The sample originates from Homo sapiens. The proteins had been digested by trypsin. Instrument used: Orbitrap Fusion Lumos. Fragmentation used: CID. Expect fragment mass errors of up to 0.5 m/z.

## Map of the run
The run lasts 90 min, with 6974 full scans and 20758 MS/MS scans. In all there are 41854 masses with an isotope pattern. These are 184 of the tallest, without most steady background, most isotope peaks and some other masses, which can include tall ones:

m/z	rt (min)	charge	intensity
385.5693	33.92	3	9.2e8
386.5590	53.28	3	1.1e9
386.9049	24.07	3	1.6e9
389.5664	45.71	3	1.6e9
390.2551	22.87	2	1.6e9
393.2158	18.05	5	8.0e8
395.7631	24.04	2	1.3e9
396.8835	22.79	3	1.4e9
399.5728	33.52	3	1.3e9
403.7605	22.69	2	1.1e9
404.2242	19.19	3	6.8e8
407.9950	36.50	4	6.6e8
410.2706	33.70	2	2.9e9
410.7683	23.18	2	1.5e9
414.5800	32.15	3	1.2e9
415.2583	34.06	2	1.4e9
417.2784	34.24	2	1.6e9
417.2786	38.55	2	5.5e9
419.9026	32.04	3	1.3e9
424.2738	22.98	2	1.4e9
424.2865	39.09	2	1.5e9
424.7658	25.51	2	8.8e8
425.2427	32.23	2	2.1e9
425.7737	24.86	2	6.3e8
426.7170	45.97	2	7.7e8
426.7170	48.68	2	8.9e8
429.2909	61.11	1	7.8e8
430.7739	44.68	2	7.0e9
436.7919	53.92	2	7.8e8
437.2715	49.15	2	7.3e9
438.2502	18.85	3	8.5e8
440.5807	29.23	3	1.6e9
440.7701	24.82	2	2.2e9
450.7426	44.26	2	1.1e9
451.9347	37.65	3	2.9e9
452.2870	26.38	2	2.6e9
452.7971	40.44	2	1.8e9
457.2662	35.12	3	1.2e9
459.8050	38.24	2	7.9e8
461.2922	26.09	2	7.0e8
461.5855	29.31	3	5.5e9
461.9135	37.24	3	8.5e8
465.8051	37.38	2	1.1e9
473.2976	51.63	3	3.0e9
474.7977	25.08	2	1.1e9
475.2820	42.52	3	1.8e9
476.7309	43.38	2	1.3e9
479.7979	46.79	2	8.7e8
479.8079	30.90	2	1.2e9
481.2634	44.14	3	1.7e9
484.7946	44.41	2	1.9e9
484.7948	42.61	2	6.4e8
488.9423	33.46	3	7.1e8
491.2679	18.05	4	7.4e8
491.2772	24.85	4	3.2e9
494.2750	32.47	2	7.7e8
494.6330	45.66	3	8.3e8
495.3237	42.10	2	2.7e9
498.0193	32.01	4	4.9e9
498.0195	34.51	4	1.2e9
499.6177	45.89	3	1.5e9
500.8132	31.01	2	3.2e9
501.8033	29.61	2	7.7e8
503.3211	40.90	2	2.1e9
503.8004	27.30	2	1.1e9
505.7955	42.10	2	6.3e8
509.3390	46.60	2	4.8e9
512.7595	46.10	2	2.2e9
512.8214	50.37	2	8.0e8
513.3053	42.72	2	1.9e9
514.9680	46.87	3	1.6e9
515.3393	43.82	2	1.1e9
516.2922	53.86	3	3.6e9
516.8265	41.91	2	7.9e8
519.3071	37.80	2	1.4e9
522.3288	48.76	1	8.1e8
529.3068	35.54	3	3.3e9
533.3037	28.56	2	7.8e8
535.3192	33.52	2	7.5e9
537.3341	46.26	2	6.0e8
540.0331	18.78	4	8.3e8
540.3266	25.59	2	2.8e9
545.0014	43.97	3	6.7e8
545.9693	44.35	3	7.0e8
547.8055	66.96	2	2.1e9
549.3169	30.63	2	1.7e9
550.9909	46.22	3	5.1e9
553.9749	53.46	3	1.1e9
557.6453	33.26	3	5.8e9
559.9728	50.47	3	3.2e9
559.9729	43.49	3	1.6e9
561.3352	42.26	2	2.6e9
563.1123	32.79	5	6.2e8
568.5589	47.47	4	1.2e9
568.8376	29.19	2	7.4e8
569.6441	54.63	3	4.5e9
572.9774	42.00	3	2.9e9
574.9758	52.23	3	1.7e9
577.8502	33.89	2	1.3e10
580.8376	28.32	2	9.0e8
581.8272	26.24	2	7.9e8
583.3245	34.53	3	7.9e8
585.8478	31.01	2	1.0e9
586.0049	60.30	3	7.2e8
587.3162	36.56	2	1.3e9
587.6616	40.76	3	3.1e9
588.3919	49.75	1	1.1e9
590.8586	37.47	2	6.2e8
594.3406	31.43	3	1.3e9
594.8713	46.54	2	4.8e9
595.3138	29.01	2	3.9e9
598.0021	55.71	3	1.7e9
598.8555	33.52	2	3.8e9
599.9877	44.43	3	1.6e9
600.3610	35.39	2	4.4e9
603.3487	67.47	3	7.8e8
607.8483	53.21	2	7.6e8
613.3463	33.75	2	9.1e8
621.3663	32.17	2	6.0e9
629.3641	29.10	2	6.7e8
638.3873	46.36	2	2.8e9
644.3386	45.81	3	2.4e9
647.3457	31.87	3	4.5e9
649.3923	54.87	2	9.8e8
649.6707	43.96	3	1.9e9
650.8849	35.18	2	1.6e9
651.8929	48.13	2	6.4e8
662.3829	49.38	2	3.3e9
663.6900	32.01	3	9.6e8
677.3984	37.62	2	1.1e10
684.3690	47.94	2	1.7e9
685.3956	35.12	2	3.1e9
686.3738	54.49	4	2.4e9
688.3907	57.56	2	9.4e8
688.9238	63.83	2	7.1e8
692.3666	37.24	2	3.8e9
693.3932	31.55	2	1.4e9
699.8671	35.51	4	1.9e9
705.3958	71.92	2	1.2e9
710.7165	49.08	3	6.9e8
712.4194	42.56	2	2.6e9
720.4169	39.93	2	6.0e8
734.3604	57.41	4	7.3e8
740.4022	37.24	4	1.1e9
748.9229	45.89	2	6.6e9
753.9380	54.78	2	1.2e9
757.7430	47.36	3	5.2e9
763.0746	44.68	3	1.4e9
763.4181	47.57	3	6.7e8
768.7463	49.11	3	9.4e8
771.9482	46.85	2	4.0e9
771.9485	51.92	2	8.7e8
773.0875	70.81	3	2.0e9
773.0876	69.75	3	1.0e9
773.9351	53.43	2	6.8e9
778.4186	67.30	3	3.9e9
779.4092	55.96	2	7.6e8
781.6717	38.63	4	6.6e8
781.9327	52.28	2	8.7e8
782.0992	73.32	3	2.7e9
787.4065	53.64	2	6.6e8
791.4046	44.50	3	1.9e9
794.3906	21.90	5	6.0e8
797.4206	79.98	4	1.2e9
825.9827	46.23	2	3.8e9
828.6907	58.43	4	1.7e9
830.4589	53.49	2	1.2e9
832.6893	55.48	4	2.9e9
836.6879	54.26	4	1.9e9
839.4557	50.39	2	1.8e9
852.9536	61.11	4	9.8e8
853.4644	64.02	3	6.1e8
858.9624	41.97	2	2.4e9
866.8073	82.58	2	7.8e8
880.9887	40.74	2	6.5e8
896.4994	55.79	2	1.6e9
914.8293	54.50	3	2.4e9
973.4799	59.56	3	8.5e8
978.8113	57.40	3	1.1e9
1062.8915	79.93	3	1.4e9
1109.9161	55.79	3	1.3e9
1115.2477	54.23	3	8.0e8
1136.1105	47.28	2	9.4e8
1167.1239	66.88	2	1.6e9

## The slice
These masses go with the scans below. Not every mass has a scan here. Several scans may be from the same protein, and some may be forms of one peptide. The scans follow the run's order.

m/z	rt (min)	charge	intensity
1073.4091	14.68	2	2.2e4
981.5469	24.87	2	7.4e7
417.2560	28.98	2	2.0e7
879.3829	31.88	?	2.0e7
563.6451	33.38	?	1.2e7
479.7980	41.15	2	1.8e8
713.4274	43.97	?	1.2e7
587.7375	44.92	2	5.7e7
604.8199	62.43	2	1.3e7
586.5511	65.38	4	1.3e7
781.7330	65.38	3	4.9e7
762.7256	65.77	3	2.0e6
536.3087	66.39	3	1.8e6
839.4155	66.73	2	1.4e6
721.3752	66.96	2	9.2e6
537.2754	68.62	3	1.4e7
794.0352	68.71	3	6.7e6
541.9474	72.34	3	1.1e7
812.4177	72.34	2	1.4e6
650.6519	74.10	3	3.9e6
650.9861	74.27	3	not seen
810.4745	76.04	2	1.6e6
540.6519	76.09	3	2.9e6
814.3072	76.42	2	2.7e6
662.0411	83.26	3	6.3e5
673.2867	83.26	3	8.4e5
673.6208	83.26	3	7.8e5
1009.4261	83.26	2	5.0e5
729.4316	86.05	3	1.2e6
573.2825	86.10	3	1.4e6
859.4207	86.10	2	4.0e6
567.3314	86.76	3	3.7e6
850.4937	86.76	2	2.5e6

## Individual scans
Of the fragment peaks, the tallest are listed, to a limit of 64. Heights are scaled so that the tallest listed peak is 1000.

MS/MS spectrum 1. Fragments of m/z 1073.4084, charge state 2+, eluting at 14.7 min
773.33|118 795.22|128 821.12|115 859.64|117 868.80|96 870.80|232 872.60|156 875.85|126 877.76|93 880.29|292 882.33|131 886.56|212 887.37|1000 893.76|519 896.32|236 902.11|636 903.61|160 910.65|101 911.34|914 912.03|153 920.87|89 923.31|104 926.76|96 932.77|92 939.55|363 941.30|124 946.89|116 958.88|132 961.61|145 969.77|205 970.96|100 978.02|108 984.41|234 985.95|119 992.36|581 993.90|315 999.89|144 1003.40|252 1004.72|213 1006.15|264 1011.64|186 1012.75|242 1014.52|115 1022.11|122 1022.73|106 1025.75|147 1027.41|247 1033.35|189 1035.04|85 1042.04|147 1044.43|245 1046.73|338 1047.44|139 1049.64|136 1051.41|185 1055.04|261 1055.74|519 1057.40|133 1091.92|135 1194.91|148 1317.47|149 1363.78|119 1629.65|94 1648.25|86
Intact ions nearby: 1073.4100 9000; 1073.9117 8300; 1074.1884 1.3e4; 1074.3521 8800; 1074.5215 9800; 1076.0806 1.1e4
Ions assigned: no ion series assigned
Best hit: no peptide assigned

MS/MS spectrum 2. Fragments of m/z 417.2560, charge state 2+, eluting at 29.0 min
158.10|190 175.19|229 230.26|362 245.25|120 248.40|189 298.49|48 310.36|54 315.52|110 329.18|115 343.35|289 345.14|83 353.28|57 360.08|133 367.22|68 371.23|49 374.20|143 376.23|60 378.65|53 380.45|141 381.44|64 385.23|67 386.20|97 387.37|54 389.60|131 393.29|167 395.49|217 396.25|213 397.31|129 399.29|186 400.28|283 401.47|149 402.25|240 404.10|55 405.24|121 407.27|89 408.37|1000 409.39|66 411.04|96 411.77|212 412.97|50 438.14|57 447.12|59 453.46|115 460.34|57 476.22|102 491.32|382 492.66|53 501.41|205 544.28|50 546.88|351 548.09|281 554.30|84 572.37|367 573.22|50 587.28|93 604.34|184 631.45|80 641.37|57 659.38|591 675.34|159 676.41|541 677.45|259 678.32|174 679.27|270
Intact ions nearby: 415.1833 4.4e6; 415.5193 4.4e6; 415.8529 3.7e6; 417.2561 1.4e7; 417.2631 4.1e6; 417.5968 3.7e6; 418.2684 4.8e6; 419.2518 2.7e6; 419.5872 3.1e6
Ions assigned: no ion series assigned
Best hit: none found

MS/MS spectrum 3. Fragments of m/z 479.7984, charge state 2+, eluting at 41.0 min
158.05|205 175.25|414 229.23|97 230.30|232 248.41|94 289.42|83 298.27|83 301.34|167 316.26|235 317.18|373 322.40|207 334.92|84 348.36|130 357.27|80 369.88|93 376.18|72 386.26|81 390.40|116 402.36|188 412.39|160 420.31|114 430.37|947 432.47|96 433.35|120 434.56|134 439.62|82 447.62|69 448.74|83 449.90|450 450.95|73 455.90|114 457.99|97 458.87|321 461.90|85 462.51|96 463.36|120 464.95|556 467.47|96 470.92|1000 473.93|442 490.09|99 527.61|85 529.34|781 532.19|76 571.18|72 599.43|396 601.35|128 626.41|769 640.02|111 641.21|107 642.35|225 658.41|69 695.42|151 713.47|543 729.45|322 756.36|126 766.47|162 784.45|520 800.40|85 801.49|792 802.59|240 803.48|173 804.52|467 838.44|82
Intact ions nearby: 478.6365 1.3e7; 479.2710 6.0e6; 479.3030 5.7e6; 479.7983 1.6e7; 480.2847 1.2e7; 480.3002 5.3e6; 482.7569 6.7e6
Ions assigned: y1 (175.25) | y5 (529.34) | y6 (642.35) | b1 (317.18) | b2 (430.37) | b4 (626.41) | b5 (713.47) | b6 (784.45) | y1-NH3 (158.05) | b5-H2O (695.42) | b6-H2O (766.47) | a2 (402.36) | prec-H2O(2+) (470.92)
Best hit: [TMT6plex]-SIPVSAR 0.90

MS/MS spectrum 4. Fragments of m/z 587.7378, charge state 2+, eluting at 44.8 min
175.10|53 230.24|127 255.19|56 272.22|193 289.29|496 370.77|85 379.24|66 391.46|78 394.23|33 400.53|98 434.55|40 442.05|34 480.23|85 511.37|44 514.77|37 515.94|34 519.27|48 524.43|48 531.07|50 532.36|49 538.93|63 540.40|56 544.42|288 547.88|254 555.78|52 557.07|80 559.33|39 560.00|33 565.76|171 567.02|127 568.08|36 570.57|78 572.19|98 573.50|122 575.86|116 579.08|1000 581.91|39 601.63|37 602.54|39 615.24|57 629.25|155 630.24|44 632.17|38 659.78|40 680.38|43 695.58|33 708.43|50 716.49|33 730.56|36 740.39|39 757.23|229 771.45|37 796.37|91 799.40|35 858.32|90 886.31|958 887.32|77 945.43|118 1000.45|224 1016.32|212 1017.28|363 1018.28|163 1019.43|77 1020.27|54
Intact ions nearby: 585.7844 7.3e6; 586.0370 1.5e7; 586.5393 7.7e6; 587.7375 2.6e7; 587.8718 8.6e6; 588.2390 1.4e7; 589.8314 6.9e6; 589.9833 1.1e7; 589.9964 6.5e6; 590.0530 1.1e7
Ions assigned: y1 (175.10) | y2 (289.29) | y6 (796.37) | b1 (379.24) | b2 (480.23) | b3 (629.25) | b4 (757.23) | b5 (886.31) | b6 (1000.45) | y2-NH3 (272.22) | a5 (858.32) | prec-H2O(2+) (579.08) | b3 M+1 (630.24) | b5 M+1 (887.32)
Best hit: [TMT6plex]-C[Methylthio]TC[Methylthio]QENR 0.95
Protein: Tubulointerstitial nephritis antigen-like (TINAGL1, Q9GZM7)

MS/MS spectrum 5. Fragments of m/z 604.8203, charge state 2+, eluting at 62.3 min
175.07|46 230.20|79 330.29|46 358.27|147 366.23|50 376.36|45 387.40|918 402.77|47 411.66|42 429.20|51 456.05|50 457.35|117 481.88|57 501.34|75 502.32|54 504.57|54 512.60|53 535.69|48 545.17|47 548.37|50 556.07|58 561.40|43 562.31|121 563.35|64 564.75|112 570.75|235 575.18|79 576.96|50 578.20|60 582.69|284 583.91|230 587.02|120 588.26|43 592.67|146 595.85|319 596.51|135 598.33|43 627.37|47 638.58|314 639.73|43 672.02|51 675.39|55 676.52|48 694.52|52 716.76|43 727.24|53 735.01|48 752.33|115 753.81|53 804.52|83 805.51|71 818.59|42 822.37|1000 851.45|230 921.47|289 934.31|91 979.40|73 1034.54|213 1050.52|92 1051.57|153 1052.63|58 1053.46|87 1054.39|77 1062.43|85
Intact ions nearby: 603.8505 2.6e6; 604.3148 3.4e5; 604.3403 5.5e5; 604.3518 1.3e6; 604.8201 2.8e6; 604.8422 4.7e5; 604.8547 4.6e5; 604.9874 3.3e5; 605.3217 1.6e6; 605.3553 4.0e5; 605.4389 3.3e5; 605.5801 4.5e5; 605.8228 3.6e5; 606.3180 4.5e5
Ions assigned: y1 (175.07) | y3 (387.40) | y6 (752.33) | y7 (851.45) | b1 (358.27) | b2 (457.35) | b5 (822.37) | b6 (921.47) | b7 (1034.54) | b5-H2O (804.52) | a1 (330.29) | prec-H2O(2+) (595.85)
Best hit: [TMT6plex]-QVC[Methylthio]TDVIR 0.95
Protein: Collagen alpha-1(XXI) chain (COL21A1, Q96P44)

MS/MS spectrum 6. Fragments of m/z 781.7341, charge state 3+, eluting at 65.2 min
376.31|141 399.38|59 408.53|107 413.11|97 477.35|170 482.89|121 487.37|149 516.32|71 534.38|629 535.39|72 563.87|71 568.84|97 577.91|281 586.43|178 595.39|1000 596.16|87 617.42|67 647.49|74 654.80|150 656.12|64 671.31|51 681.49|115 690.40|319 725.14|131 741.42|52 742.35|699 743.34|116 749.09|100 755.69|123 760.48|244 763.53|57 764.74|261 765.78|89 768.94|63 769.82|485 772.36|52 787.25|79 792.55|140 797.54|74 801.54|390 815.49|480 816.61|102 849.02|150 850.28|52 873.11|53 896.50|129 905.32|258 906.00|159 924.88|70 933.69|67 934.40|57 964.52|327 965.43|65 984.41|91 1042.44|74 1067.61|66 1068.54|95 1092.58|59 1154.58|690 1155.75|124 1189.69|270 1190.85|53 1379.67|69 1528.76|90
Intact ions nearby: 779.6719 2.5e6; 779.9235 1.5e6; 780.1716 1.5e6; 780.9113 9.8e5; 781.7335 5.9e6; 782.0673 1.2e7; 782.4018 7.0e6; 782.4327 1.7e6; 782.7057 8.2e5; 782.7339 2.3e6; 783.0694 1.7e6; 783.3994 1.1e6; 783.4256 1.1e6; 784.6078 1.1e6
Ions assigned: y1 (376.31) | y2 (477.35) | y3 (534.38) | y4 (647.49) | y6 (815.49) | y6(2+) (408.53) | y7 (964.52) | y7(2+) (482.89) | y9 (1092.58) | y10 (1189.69) | y10(2+) (595.39) | y16(2+) (801.54) | b3 (487.37) | b5 (671.31) | b6 (742.35) | b8 (896.50) | b11 (1067.61) | b12 (1154.58) | b12(2+) (577.91) | b14(2+) (654.80) | b15 (1379.67) | b15(2+) (690.40) | b16 (1528.76) | b16(2+) (764.74) | b18(2+) (849.02) | b19(2+) (905.32) | y3-H2O (516.32) | y6-H2O (797.54) | y16-H2O(2+) (792.55) | b12-H2O(2+) (568.84) | b13-H2O(2+) (617.42) | b15-H2O(2+) (681.49) | b20-H2O(2+) (924.88) | b21(2+) or y20-H2O(2+) (984.41) | y3 M+1 (535.39) | b6 M+1 (743.34) | y6 M+1 (816.61) | y7 M+1 (965.43) | b12 M+1 (1155.75) | y10 M+1 (1190.85)
Best hit: [TMT6plex]-GAEPSAPGGGGSPGAC[Methylthio]PALGTK[TMT6plex] 0.99
Protein: Reticulon-3 (RTN3, O95197)

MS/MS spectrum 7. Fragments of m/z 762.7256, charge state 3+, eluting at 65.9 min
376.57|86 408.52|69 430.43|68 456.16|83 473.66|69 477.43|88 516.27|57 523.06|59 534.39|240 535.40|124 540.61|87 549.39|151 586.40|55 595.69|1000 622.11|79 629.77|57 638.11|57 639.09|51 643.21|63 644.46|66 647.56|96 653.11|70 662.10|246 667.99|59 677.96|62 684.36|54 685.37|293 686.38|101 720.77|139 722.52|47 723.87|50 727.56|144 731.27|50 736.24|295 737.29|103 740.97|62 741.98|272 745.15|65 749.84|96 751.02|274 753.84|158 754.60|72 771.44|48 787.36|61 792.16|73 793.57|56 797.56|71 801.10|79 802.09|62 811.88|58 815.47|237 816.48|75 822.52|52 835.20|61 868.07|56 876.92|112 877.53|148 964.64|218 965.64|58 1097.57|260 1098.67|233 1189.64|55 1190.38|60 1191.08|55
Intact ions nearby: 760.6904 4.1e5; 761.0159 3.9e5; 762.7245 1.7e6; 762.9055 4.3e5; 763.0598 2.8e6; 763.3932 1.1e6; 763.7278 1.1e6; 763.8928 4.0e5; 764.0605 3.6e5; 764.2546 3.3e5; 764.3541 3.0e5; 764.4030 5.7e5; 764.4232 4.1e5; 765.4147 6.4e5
Compared with scan 6, the neutral mass is about 57.03 Da lighter. Recurring here: scan 6's y1, y2, y3, y4, y6, y7, y10 and y10(2+). Moved by the same mass, divided by the ion's charge: that scan's b3 to 430.43 (b2 here), b6 to 685.37 (b5 here), b12 to 1097.57 (b11 here), b12(2+) to 549.39 (b11(2+) here), b15(2+) to 662.10 (b14(2+) here).
Ions assigned: y1 (376.57) | y2 (477.43) | y3 (534.39) | y4 (647.56) | y6 (815.47) | y7 (964.64) | y10 (1189.64) | y10(2+) (595.69) | b2 (430.43) | b5 (685.37) | b11 (1097.57) | b11(2+) (549.39) | b14(2+) (662.10) | b15(2+) (736.24) | b18(2+) (876.92) | y6-H2O (797.56) | b11-H2O(2+) (540.61) | b15-H2O(2+) (727.56) | b5 M+1 (686.38) | y6 M+1 (816.48) | y7 M+1 (965.64)
Best hit: [TMT6plex]-AEPSAPGGGGSPGAC[Methylthio]PALGTK[TMT6plex] 0.99
Protein: Reticulon-3 (RTN3, O95197)

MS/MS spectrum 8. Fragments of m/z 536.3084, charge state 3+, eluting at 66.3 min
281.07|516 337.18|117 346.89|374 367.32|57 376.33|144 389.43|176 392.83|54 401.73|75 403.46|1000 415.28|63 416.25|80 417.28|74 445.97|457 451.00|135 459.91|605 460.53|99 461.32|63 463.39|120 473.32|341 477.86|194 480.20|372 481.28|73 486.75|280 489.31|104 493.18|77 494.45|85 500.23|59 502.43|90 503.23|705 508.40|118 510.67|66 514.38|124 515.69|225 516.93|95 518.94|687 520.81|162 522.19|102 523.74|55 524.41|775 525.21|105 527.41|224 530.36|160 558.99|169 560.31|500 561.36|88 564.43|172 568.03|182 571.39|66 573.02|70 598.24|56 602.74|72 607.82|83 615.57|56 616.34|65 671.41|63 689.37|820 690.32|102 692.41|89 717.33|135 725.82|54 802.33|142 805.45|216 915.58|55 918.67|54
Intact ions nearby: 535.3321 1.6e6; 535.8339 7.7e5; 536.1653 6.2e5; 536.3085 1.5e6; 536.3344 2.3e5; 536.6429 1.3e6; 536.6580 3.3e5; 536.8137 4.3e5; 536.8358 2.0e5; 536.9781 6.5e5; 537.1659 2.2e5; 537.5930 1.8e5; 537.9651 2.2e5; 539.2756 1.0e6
Ions assigned: y3 (416.25) | y4 (473.32) | y5 (560.31) | y6 (689.37) | y7 (802.33) | y7(2+) (401.73) | y8 (915.58) | y10(2+) (564.43) | b1 (367.32) | b2 (480.20) | b4 (692.41) | b4(2+) (346.89) | b5 (805.45) | b5(2+) (403.46) | b6 (918.67) | b6(2+) (459.91) | b7(2+) (524.41) | b8(2+) (568.03) | y7-H2O(2+) (392.83) | b6-H2O(2+) (451.00) | b8-H2O(2+) (558.99) | prec-H2O(3+) (530.36) | b2 M+1 (481.28) | y5 M+1 (561.36) | y6 M+1 (690.32)
Best hit: [TMT6plex]-HLPDLIESGQLR 0.99
Protein: Indoleamine 2,3-dioxygenase 1 (IDO1, P14902)

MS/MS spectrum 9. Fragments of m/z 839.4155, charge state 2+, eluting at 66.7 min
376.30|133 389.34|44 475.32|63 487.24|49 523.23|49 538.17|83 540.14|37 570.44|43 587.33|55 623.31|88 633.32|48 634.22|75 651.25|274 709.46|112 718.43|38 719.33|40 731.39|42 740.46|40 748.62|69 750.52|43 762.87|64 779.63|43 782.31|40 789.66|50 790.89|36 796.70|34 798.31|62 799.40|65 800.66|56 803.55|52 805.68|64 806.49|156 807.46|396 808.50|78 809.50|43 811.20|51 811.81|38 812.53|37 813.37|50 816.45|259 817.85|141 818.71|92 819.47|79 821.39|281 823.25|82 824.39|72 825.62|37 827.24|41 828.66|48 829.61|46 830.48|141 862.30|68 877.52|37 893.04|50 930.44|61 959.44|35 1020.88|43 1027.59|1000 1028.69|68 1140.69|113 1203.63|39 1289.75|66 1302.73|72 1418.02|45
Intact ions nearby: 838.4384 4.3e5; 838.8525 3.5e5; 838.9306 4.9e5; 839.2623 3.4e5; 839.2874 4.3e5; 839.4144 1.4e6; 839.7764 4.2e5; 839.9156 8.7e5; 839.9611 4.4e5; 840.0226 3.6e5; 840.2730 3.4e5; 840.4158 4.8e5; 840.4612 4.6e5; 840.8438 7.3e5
Ions assigned: y1 (376.30) | y2 (475.32) | y4 (719.33) | y5 (816.45) | y6 (930.44) | y7 (1027.59) | y8 (1140.69) | y9 (1289.75) | y10(2+) (709.46) | b3 (389.34) | b4 (538.17) | b5 (651.25) | b7 (862.30) | b8 (959.44) | b10 (1203.63) | y5-NH3 (799.40) | b5-H2O (633.32) | b5-NH3 (634.22) | b6-NH3 (731.39) | a5 (623.31) | prec-H2O(2+) (830.48) | y7 M+1 (1028.69)
Best hit: LM[Oxidation]QC[Methylthio]LPNPEDVK[TMT6plex] 0.99
Protein: C4b-binding protein alpha chain (C4BPA, P04003)

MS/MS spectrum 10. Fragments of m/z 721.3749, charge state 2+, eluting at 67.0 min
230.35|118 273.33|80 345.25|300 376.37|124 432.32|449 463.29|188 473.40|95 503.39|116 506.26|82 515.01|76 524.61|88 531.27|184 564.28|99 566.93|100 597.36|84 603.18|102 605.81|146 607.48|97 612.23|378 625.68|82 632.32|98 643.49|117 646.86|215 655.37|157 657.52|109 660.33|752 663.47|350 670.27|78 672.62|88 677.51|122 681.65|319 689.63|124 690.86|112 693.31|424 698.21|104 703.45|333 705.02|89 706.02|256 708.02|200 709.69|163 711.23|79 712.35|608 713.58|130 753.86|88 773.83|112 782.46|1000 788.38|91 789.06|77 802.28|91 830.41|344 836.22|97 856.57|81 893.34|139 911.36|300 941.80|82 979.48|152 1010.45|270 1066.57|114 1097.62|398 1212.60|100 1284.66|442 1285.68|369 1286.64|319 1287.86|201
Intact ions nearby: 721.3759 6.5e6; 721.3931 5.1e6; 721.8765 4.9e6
Ions assigned: y1 (376.37) | y2 (463.29) | y3 (612.23) | y5 (782.46) | y6 (911.36) | y7 (1010.45) | y8 (1097.62) | b1 (345.25) | b2 (432.32) | b3 (531.27) | b4 (660.33) | b6 (830.41) | b7 (979.48) | b8 (1066.57) | y6-H2O (893.34) | a3 (503.39) | prec-H2O(2+) (712.35)
Best hit: [TMT6plex]-DSVEGIC[Methylthio]SK[TMT6plex] 0.99
Protein: mRNA (2'-O-methyladenosine-N(6)-)-methyltransferase (PCIF1, Q9H4Z3)

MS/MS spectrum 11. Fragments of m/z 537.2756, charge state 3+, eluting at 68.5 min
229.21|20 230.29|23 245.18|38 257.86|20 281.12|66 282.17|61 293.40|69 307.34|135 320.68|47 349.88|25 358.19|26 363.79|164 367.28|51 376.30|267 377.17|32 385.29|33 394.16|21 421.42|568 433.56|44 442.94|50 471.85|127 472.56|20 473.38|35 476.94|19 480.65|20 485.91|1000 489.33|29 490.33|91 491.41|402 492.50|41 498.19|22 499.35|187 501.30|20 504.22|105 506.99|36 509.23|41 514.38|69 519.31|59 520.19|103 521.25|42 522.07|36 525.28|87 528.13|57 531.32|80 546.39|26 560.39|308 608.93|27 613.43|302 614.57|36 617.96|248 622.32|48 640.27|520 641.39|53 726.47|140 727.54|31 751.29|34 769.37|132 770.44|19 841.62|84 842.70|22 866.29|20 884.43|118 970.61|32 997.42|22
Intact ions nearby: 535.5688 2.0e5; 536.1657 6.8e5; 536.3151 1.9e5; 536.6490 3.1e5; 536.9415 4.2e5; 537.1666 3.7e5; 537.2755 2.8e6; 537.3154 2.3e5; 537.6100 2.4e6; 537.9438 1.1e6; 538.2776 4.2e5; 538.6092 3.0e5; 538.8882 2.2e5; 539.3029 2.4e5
Ions assigned: y1 (376.30) | y2 (491.41) | y3 (640.27) | y3(2+) (320.68) | y4 (769.37) | y4(2+) (385.29) | y5 (884.43) | y5(2+) (442.94) | y6 (997.42) | y6(2+) (499.35) | b1 (367.28) | b2 (514.38) | b3 (613.43) | b3(2+) (307.34) | b4 (726.47) | b4(2+) (363.79) | b5 (841.62) | b5(2+) (421.42) | b6 (970.61) | b6(2+) (485.91) | b7(2+) (560.39) | b8(2+) (617.96) | y2-H2O (473.38) | y6-H2O(2+) (490.33) | y1 M+1 (377.17) | y2 M+1 (492.50) | b3 M+1 (614.57) | y3 M+1 (641.39) | b4 M+1 (727.54) | y4 M+1 (770.44) | b5 M+1 (842.70)
Best hit: [TMT6plex]-HFVLDEC[Methylthio]DK[TMT6plex] 0.99
Protein: ATP-dependent RNA helicase DDX39A (DDX39A, O00148)

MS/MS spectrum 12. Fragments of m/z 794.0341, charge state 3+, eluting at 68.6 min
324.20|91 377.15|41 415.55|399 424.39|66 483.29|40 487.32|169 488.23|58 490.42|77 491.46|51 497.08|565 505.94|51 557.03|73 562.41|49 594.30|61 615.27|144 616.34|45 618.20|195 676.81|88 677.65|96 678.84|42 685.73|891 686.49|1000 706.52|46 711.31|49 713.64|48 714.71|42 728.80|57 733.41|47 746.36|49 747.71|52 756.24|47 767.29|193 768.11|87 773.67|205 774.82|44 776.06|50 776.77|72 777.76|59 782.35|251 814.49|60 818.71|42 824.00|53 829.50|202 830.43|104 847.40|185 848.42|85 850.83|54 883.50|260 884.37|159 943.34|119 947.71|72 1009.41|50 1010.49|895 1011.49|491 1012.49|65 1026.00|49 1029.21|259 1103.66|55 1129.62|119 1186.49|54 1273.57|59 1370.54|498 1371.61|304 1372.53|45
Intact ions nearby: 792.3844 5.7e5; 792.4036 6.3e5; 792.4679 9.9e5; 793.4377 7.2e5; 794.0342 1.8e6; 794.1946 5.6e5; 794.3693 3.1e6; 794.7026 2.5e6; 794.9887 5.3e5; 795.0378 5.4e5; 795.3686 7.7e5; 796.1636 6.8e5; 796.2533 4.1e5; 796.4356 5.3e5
Ions assigned: y2 (324.20) | y3 (487.32) | y4 (615.27) | y6 (814.49) | y7 (943.34) | y9 (1129.62) | y10 (1186.49) | y11 (1273.57) | y12 (1370.54) | y12(2+) (685.73) | y13(2+) (767.29) | b1 (377.15) | b2 (490.42) | b3 (618.20) | b4 (746.36) | b5 (847.40) | b6 (1010.49) | b14(2+) (883.50) | b15(2+) (947.71) | b16(2+) (1029.21) | b17(2+) (1103.66) | y12-H2O(2+) (676.81) | b5-H2O (829.50) | y3 M+1 (488.23) | y4 M+1 (616.34) | b5-H2O M+1 (830.43) | b5 M+1 (848.42) | b6 M+1 (1011.49) | y12 M+1 (1371.61)
Best hit: [TMT6plex]-FIQQTYPSGGEEQAQYC[Methylthio]R 0.99
Protein: Programmed cell death 6-interacting protein (PDCD6IP, Q8WUM4)

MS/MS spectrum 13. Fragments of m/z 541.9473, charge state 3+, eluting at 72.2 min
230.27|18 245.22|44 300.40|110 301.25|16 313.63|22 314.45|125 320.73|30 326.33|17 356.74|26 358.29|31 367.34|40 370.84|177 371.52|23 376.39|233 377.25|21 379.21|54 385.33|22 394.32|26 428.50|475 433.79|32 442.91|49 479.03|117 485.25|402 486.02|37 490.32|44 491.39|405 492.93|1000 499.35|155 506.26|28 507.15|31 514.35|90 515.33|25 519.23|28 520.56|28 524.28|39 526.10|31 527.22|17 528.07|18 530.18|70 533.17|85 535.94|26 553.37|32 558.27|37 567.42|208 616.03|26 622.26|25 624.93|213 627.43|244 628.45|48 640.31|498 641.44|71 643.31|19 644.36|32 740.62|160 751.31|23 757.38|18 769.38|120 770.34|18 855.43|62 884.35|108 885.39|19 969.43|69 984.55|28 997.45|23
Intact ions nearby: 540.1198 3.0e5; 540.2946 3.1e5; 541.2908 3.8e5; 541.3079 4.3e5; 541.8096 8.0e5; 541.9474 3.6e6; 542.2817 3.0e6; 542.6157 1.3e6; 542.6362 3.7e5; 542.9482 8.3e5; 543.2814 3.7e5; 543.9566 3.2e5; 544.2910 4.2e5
Ions assigned: y1 (376.39) | y2 (491.39) | y3 (640.31) | y3(2+) (320.73) | y4 (769.38) | y4(2+) (385.33) | y5 (884.35) | y5(2+) (442.91) | y6 (997.45) | y6(2+) (499.35) | b1 (367.34) | b2 (514.35) | b3 (627.43) | b3(2+) (314.45) | b4 (740.62) | b4(2+) (370.84) | b5(2+) (428.50) | b6 (984.55) | b6(2+) (492.93) | b7(2+) (567.42) | b8(2+) (624.93) | y1-H2O (358.29) | y1 M+1 (377.25) | b2 M+1 (515.33) | b3 M+1 (628.45) | y3 M+1 (641.44) | y4 M+1 (770.34) | y5 M+1 (885.39)
Best hit: [TMT6plex]-HFILDEC[Methylthio]DK[TMT6plex] 0.99
Protein: Spliceosome RNA helicase DDX39B (DDX39B, Q13838)

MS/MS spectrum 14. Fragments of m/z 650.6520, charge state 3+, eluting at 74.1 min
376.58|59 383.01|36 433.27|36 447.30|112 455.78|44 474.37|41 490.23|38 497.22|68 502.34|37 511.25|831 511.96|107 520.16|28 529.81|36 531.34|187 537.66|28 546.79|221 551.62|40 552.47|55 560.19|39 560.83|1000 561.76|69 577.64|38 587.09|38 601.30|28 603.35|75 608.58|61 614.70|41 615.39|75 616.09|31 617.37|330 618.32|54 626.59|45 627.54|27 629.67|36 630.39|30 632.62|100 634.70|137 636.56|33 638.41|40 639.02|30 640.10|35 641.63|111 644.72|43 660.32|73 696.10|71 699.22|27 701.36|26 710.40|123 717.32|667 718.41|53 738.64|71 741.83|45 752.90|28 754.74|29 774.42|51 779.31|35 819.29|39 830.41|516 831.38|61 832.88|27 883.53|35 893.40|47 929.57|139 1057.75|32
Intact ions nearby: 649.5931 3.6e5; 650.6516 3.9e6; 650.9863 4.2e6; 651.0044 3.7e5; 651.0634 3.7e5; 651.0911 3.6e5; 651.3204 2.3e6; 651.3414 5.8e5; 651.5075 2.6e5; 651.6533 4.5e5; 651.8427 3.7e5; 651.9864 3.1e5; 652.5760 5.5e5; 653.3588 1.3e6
Ions assigned: y4 (474.37) | y5 (531.34) | y6 (660.32) | y7 (717.32) | y8 (830.41) | y9 (929.57) | b3 (615.39) | b5 (893.40) | b5(2+) (447.30) | b6(2+) (511.25) | b7(2+) (560.83) | b8(2+) (617.37) | b10(2+) (710.40) | b12(2+) (774.42) | y7 M+1 (718.41) | y8 M+1 (831.38)
Best hit: [TMT6plex]-FTHC[Methylthio]EQVLGEGALDR 0.99
Protein: E3 ubiquitin-protein ligase TRIM47 (TRIM47, Q96LD4)

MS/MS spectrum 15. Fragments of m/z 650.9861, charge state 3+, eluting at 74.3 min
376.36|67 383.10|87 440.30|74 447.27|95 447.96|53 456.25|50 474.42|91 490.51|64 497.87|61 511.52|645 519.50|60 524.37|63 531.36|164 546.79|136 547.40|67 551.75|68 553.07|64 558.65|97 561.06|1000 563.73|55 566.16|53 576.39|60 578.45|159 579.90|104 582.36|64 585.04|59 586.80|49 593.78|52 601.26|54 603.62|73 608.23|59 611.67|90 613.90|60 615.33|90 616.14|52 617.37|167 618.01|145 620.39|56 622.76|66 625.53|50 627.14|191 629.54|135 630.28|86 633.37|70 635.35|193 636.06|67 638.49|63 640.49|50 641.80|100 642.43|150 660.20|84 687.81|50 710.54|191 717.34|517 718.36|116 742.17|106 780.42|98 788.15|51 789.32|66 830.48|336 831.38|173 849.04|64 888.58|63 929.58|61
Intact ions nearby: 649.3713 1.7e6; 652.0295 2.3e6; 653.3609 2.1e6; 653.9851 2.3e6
Ions assigned: y4 (474.42) | y5 (531.36) | y7 (717.34) | y8 (830.48) | y9 (929.58) | b3 (615.33) | b5(2+) (447.27) | b6(2+) (511.52) | b7(2+) (561.06) | b8(2+) (617.37) | b10(2+) (710.54) | b14(2+) (888.58) | y7 M+1 (718.36) | y8 M+1 (831.38)
Best hit: [TMT6plex]-FTHC[Methylthio]EQVLGEGALDR via the M+1 peak 0.99
Protein: E3 ubiquitin-protein ligase TRIM47 (TRIM47, Q96LD4)

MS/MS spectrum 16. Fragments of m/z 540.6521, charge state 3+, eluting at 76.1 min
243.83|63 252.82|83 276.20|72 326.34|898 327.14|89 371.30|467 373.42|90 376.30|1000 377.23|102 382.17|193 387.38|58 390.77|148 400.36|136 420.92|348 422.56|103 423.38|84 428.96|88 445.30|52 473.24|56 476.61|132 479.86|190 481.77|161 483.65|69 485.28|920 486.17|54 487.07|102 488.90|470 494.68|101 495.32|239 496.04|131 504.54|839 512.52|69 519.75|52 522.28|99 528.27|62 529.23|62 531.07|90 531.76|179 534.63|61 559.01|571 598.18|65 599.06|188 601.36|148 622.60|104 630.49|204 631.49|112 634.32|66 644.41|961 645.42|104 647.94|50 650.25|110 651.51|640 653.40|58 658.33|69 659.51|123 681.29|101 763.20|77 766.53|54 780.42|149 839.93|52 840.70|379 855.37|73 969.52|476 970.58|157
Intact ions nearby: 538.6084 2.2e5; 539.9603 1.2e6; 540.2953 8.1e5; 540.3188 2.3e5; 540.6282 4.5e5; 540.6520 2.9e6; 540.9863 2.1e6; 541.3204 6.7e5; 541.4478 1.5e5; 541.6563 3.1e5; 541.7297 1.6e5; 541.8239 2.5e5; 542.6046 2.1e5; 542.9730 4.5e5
Ions assigned: y1 (376.30) | y2 (504.54) | y2(2+) (252.82) | y3 (651.51) | y3(2+) (326.34) | y4 (780.42) | y4(2+) (390.77) | y6(2+) (488.90) | b4 (644.41) | b5(2+) (371.30) | b6 (840.70) | b6(2+) (420.92) | b7 (969.52) | b7(2+) (485.28) | b8(2+) (559.01) | b7-H2O(2+) (476.61) | y1 M+1 (377.23) | b4 M+1 (645.42) | b7 M+1 (970.58)
Best hit: [TMT6plex]-SVDIPVEFQK[TMT6plex] 0.99
Protein: Secretory carrier-associated membrane protein 1 (SCAMP1, O15126)

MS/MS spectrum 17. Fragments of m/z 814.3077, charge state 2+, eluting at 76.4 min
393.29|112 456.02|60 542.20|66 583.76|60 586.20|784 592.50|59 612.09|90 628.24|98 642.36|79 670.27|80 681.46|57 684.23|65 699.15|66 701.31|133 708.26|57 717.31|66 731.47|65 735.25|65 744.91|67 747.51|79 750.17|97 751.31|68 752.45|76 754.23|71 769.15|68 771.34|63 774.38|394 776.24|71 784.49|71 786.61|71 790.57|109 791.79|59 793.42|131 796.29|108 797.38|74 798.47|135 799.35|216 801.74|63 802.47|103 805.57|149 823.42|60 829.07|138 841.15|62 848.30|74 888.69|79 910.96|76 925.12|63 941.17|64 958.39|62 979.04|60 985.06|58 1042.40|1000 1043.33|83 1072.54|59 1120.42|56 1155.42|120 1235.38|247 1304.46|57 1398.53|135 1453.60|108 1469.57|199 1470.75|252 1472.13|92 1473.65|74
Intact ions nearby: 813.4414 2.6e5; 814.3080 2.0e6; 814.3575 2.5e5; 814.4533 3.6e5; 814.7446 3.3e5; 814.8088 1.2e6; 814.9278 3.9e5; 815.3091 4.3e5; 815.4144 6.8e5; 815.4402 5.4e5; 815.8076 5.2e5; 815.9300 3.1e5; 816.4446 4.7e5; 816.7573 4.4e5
Ions assigned: y4 (586.20) | y5 (701.31) | y7 (958.39) | y9 (1235.38) | b1 (393.29) | b2 (542.20) | b3 (670.27) | b4 (799.35) | b6 (1042.40) | b7 (1155.42) | b8 (1304.46) | b9 (1453.60) | y3-NH3 (456.02) | y5-NH3 (684.23) | a3 (642.36) | a4 (771.34) | prec-H2O(2+) (805.57) | b6 M+1 (1043.33)
Best hit: [TMT6plex]-YC[Methylthio]QEQDLC[Methylthio]C[Methylthio]R 0.99
Protein: Tubulointerstitial nephritis antigen-like (TINAGL1, Q9GZM7)

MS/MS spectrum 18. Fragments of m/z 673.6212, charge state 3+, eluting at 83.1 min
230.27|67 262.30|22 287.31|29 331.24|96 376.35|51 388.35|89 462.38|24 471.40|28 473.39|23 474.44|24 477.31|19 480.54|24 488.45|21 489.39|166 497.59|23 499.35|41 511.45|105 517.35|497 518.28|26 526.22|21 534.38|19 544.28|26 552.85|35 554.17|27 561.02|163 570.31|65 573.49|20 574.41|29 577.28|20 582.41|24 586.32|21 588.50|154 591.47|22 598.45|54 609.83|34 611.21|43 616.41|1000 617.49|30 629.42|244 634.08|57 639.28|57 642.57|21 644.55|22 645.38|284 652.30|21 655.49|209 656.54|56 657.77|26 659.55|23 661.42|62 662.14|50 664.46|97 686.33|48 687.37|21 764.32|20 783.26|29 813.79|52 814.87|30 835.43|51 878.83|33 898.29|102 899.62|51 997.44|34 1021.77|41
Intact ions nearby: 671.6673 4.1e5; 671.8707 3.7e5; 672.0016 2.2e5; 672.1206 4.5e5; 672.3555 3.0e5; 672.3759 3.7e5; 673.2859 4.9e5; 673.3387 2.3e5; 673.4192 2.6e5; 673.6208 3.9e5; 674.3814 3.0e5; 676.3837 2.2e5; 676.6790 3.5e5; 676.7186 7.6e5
Ions assigned: y5 (577.28) | y7 (783.26) | y8 (898.29) | y9 (997.44) | y9(2+) (499.35) | b5 (686.33) | b6 (835.43) | b7(2+) (511.45) | b8(2+) (561.02) | y6-H2O (616.41) | y6-H2O M+1 (617.49) | b5 M+1 (687.37)
Best hit: [TMT6plex]-GQGTIC[Methylthio]WVDC[Methylthio]GDAESR via the M+1 peak 0.99
Protein: Protein disulfide-isomerase A5 (PDIA5, Q14554)

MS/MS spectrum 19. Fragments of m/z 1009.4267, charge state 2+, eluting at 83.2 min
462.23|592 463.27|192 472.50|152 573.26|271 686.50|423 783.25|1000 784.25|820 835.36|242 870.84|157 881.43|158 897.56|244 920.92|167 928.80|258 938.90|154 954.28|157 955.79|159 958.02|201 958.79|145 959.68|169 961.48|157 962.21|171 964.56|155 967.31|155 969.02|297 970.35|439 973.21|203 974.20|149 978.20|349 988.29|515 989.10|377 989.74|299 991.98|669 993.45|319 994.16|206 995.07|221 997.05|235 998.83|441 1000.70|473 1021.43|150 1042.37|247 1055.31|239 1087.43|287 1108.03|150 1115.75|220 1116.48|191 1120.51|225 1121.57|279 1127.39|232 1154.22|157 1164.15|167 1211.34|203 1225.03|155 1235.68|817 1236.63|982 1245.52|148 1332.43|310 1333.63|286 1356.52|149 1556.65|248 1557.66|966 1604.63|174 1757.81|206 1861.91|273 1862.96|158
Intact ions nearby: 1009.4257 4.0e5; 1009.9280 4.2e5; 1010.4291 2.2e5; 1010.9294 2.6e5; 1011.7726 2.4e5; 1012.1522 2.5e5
Ions assigned: y4 (462.23) | y7 (783.25) | y11 (1332.43) | b4 (573.26) | b5 (686.50) | b6 (835.36) | b7 (1021.43) | b8 (1120.51) | b9 (1235.68) | b12 (1556.65) | a7 (993.45) | prec-H2O(2+) (1000.70) | y4 M+1 (463.27) | y11 M+1 (1333.63)
Best hit: [TMT6plex]-GQGTIC[Methylthio]WVDC[Methylthio]GDAESR 0.99
Protein: Protein disulfide-isomerase A5 (PDIA5, Q14554)

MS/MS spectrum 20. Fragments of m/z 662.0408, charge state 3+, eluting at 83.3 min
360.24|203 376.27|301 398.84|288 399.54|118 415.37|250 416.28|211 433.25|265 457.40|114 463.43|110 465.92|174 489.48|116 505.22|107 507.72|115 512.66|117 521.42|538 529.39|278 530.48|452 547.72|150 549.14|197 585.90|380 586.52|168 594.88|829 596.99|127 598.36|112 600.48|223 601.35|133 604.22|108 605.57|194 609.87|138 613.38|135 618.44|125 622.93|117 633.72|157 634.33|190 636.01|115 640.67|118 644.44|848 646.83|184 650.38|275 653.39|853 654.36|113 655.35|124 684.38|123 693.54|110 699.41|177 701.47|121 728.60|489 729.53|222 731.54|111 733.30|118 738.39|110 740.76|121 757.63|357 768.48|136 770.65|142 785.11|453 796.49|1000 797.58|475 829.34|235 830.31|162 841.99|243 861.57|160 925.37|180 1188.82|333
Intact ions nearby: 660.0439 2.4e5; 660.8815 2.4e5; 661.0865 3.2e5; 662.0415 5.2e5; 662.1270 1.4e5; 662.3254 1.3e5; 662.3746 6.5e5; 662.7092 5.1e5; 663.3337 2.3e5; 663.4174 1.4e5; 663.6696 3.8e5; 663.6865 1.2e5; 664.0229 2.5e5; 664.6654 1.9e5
Ions assigned: y4 (529.39) | y5 (600.48) | y6 (699.41) | y7 (796.49) | y8 (925.37) | y8(2+) (463.43) | b4 (586.52) | b6 (829.34) | b8(2+) (530.48) | b9 (1188.82) | b9(2+) (594.88) | b12(2+) (728.60) | b13(2+) (785.11) | b8-H2O(2+) (521.42) | b9-H2O(2+) (585.90) | y7 M+1 (797.58) | b6 M+1 (830.31)
Best hit: [TMT6plex]-VVSAGWTEEPVALIQR 0.99
Protein: Lysosomal-trafficking regulator (LYST, Q99698)

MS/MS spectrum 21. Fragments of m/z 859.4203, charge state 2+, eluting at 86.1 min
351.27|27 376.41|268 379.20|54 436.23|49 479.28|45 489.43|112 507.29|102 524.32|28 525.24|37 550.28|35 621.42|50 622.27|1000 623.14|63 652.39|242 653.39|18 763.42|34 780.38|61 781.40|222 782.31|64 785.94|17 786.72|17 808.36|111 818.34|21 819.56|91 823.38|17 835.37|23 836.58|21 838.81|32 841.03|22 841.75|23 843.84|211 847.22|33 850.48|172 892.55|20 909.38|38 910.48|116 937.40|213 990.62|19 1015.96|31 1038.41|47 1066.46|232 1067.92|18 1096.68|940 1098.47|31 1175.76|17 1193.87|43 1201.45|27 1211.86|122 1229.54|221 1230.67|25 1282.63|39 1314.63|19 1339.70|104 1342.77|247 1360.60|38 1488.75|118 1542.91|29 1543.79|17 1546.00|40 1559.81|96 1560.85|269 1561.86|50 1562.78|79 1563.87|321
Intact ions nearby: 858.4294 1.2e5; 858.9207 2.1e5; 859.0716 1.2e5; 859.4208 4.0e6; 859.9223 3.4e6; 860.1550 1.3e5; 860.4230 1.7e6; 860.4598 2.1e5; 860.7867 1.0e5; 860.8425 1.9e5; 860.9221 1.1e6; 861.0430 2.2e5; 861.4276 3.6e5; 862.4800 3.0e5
Ions assigned: y1 (376.41) | y2 (489.43) | y3 (652.39) | y4 (781.40) | y5 (910.48) | y6 (1096.68) | y8 (1282.63) | y9 (1339.70) | b1 (379.20) | b2 (436.23) | b3 (507.29) | b4 (622.27) | b5 (808.36) | b6 (937.40) | b7 (1066.46) | b8 (1229.54) | b9 (1342.77) | y4-H2O (763.42) | y5-H2O (892.55) | a1 (351.27) | a3 (479.28) | a5 (780.38) | a6 (909.38) | a7 (1038.41) | a8 (1201.45) | prec-H2O(2+) (850.48) | b4 M+1 (623.14) | y3 M+1 (653.39) | y4 M+1 (782.31) | b8 M+1 (1230.67)
Best hit: [TMT6plex]-C[Methylthio]GADWEEYIK[TMT6plex] 0.99
Protein: Damage-control phosphatase ARMT1 (ARMT1, Q9H993)

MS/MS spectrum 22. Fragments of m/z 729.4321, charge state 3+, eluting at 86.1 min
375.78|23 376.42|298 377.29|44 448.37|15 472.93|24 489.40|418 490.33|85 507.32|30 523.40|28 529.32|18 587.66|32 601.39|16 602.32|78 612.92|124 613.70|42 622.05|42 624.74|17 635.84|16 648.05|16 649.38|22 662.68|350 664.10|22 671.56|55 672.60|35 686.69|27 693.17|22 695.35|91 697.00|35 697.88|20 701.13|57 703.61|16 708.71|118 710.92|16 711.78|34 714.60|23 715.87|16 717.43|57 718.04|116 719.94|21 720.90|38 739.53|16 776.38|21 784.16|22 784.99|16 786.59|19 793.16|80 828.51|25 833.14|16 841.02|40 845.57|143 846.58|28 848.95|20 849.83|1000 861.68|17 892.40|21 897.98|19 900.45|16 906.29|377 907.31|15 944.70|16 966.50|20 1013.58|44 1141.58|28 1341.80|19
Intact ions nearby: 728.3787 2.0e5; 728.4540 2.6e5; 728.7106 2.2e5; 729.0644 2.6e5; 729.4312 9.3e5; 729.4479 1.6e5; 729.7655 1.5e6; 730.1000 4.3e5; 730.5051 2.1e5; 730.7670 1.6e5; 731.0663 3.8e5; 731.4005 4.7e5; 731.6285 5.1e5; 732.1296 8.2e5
Ions assigned: y1 (376.42) | y2 (489.40) | y5 (845.57) | y6(2+) (472.93) | y7(2+) (523.40) | y8(2+) (587.66) | y11(2+) (701.13) | b8 (1013.58) | b8(2+) (507.32) | b9 (1141.58) | b10(2+) (622.05) | b11 (1341.80) | b11(2+) (671.56) | b13(2+) (793.16) | b14(2+) (849.83) | b15(2+) (906.29) | y5-NH3 (828.51) | b10-H2O(2+) (612.92) | b11-H2O(2+) (662.68) | b12-H2O(2+) (719.94) | y1 M+1 (377.29) | y2 M+1 (490.33) | y5 M+1 (846.58)
Best hit: [TMT6plex]-SVIEQGGIQTVDQLIK[TMT6plex] 0.99
Protein: Programmed cell death 6-interacting protein (PDCD6IP, Q8WUM4)

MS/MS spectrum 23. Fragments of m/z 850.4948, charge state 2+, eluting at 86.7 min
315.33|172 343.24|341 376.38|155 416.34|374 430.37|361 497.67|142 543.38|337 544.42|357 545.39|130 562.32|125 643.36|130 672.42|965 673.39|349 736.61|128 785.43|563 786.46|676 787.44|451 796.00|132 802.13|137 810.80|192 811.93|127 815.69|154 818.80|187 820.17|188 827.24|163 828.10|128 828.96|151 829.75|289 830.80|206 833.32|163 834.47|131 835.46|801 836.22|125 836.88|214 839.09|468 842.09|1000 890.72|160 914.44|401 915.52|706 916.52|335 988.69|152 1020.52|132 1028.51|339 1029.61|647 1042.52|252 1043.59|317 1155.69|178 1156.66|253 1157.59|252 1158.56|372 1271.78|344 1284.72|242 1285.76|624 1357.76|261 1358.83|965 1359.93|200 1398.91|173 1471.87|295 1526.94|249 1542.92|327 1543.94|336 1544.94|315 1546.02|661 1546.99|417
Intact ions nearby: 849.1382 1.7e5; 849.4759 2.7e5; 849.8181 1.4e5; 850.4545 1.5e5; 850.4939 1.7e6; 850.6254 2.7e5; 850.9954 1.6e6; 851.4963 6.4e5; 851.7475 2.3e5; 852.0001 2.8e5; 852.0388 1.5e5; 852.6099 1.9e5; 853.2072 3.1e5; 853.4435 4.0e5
Ions assigned: y3 (416.34) | y6 (786.46) | y7 (915.52) | y8 (1028.51) | y9 (1157.59) | y11 (1357.76) | b1 (343.24) | b2 (430.37) | b3 (543.38) | b4 (672.42) | b5 (785.43) | b6 (914.44) | b7 (1042.52) | b8 (1155.69) | b9 (1284.72) | a1 (315.33) | b4 M+1 (673.39) | y7 M+1 (916.52)
Best hit: [TMT6plex]-LSLEIEQLELQR 0.99
Protein: C4b-binding protein alpha chain (C4BPA, P04003)

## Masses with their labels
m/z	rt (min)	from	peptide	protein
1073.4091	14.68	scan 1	unassigned	-
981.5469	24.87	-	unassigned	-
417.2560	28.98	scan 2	unassigned	-
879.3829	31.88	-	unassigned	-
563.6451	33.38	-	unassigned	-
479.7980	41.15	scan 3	[TMT6plex]-SIPVSAR	-
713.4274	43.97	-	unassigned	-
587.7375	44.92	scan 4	[TMT6plex]-C[Methylthio]TC[Methylthio]QENR	TINAGL1
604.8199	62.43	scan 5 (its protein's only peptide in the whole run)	[TMT6plex]-QVC[Methylthio]TDVIR	COL21A1 (rests on one peptide)
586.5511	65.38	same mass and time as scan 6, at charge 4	[TMT6plex]-GAEPSAPGGGGSPGAC[Methylthio]PALGTK[TMT6plex]	RTN3
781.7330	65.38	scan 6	[TMT6plex]-GAEPSAPGGGGSPGAC[Methylthio]PALGTK[TMT6plex]	RTN3
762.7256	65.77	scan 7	[TMT6plex]-AEPSAPGGGGSPGAC[Methylthio]PALGTK[TMT6plex]	RTN3
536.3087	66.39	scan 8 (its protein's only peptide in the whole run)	[TMT6plex]-HLPDLIESGQLR	IDO1 (rests on one peptide)
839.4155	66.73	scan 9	LM[Oxidation]QC[Methylthio]LPNPEDVK[TMT6plex]	C4BPA
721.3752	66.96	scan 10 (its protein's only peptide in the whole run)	[TMT6plex]-DSVEGIC[Methylthio]SK[TMT6plex]	PCIF1 (rests on one peptide)
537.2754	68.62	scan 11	[TMT6plex]-HFVLDEC[Methylthio]DK[TMT6plex]	DDX39A
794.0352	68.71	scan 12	[TMT6plex]-FIQQTYPSGGEEQAQYC[Methylthio]R	PDCD6IP
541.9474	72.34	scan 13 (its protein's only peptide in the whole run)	[TMT6plex]-HFILDEC[Methylthio]DK[TMT6plex]	DDX39B (rests on one peptide)
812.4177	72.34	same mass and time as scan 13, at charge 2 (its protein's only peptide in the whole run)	[TMT6plex]-HFILDEC[Methylthio]DK[TMT6plex]	DDX39B (rests on one peptide)
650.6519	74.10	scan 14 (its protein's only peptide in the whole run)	[TMT6plex]-FTHC[Methylthio]EQVLGEGALDR	TRIM47 (rests on one peptide)
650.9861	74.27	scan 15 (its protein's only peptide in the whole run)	[TMT6plex]-FTHC[Methylthio]EQVLGEGALDR via the M+1 peak	TRIM47 (rests on one peptide)
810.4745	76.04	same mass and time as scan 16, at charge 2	[TMT6plex]-SVDIPVEFQK[TMT6plex]	SCAMP1
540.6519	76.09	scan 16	[TMT6plex]-SVDIPVEFQK[TMT6plex]	SCAMP1
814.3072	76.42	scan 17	[TMT6plex]-YC[Methylthio]QEQDLC[Methylthio]C[Methylthio]R	TINAGL1
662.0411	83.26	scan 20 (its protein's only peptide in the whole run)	[TMT6plex]-VVSAGWTEEPVALIQR	LYST (rests on one peptide)
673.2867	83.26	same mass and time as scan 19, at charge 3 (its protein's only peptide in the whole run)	[TMT6plex]-GQGTIC[Methylthio]WVDC[Methylthio]GDAESR	PDIA5 (rests on one peptide)
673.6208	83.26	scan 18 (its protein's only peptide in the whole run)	[TMT6plex]-GQGTIC[Methylthio]WVDC[Methylthio]GDAESR via the M+1 peak	PDIA5 (rests on one peptide)
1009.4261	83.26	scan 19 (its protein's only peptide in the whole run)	[TMT6plex]-GQGTIC[Methylthio]WVDC[Methylthio]GDAESR	PDIA5 (rests on one peptide)
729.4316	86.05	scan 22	[TMT6plex]-SVIEQGGIQTVDQLIK[TMT6plex]	PDCD6IP
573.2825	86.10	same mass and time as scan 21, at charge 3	[TMT6plex]-C[Methylthio]GADWEEYIK[TMT6plex]	ARMT1
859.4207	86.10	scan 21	[TMT6plex]-C[Methylthio]GADWEEYIK[TMT6plex]	ARMT1
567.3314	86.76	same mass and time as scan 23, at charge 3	[TMT6plex]-LSLEIEQLELQR	C4BPA
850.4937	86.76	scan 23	[TMT6plex]-LSLEIEQLELQR	C4BPA

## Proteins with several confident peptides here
- Scans 4 and 17: 2 peptides of Tubulointerstitial nephritis antigen-like (TINAGL1, Q9GZM7). These scans cover residues 47-56 and 125-131 of its 467 residues.
- Scans 6 and 7: 2 peptides of Reticulon-3 (RTN3, O95197). These scans cover residues 19-40 of its 1032 residues.
- Scans 9 and 23: 2 peptides of C4b-binding protein alpha chain (C4BPA, P04003). These scans cover residues 555-566 and 574-585 of its 597 residues.
- Scans 12 and 22: 2 peptides of Programmed cell death 6-interacting protein (PDCD6IP, Q8WUM4). These scans cover residues 24-41 and 423-438 of its 868 residues.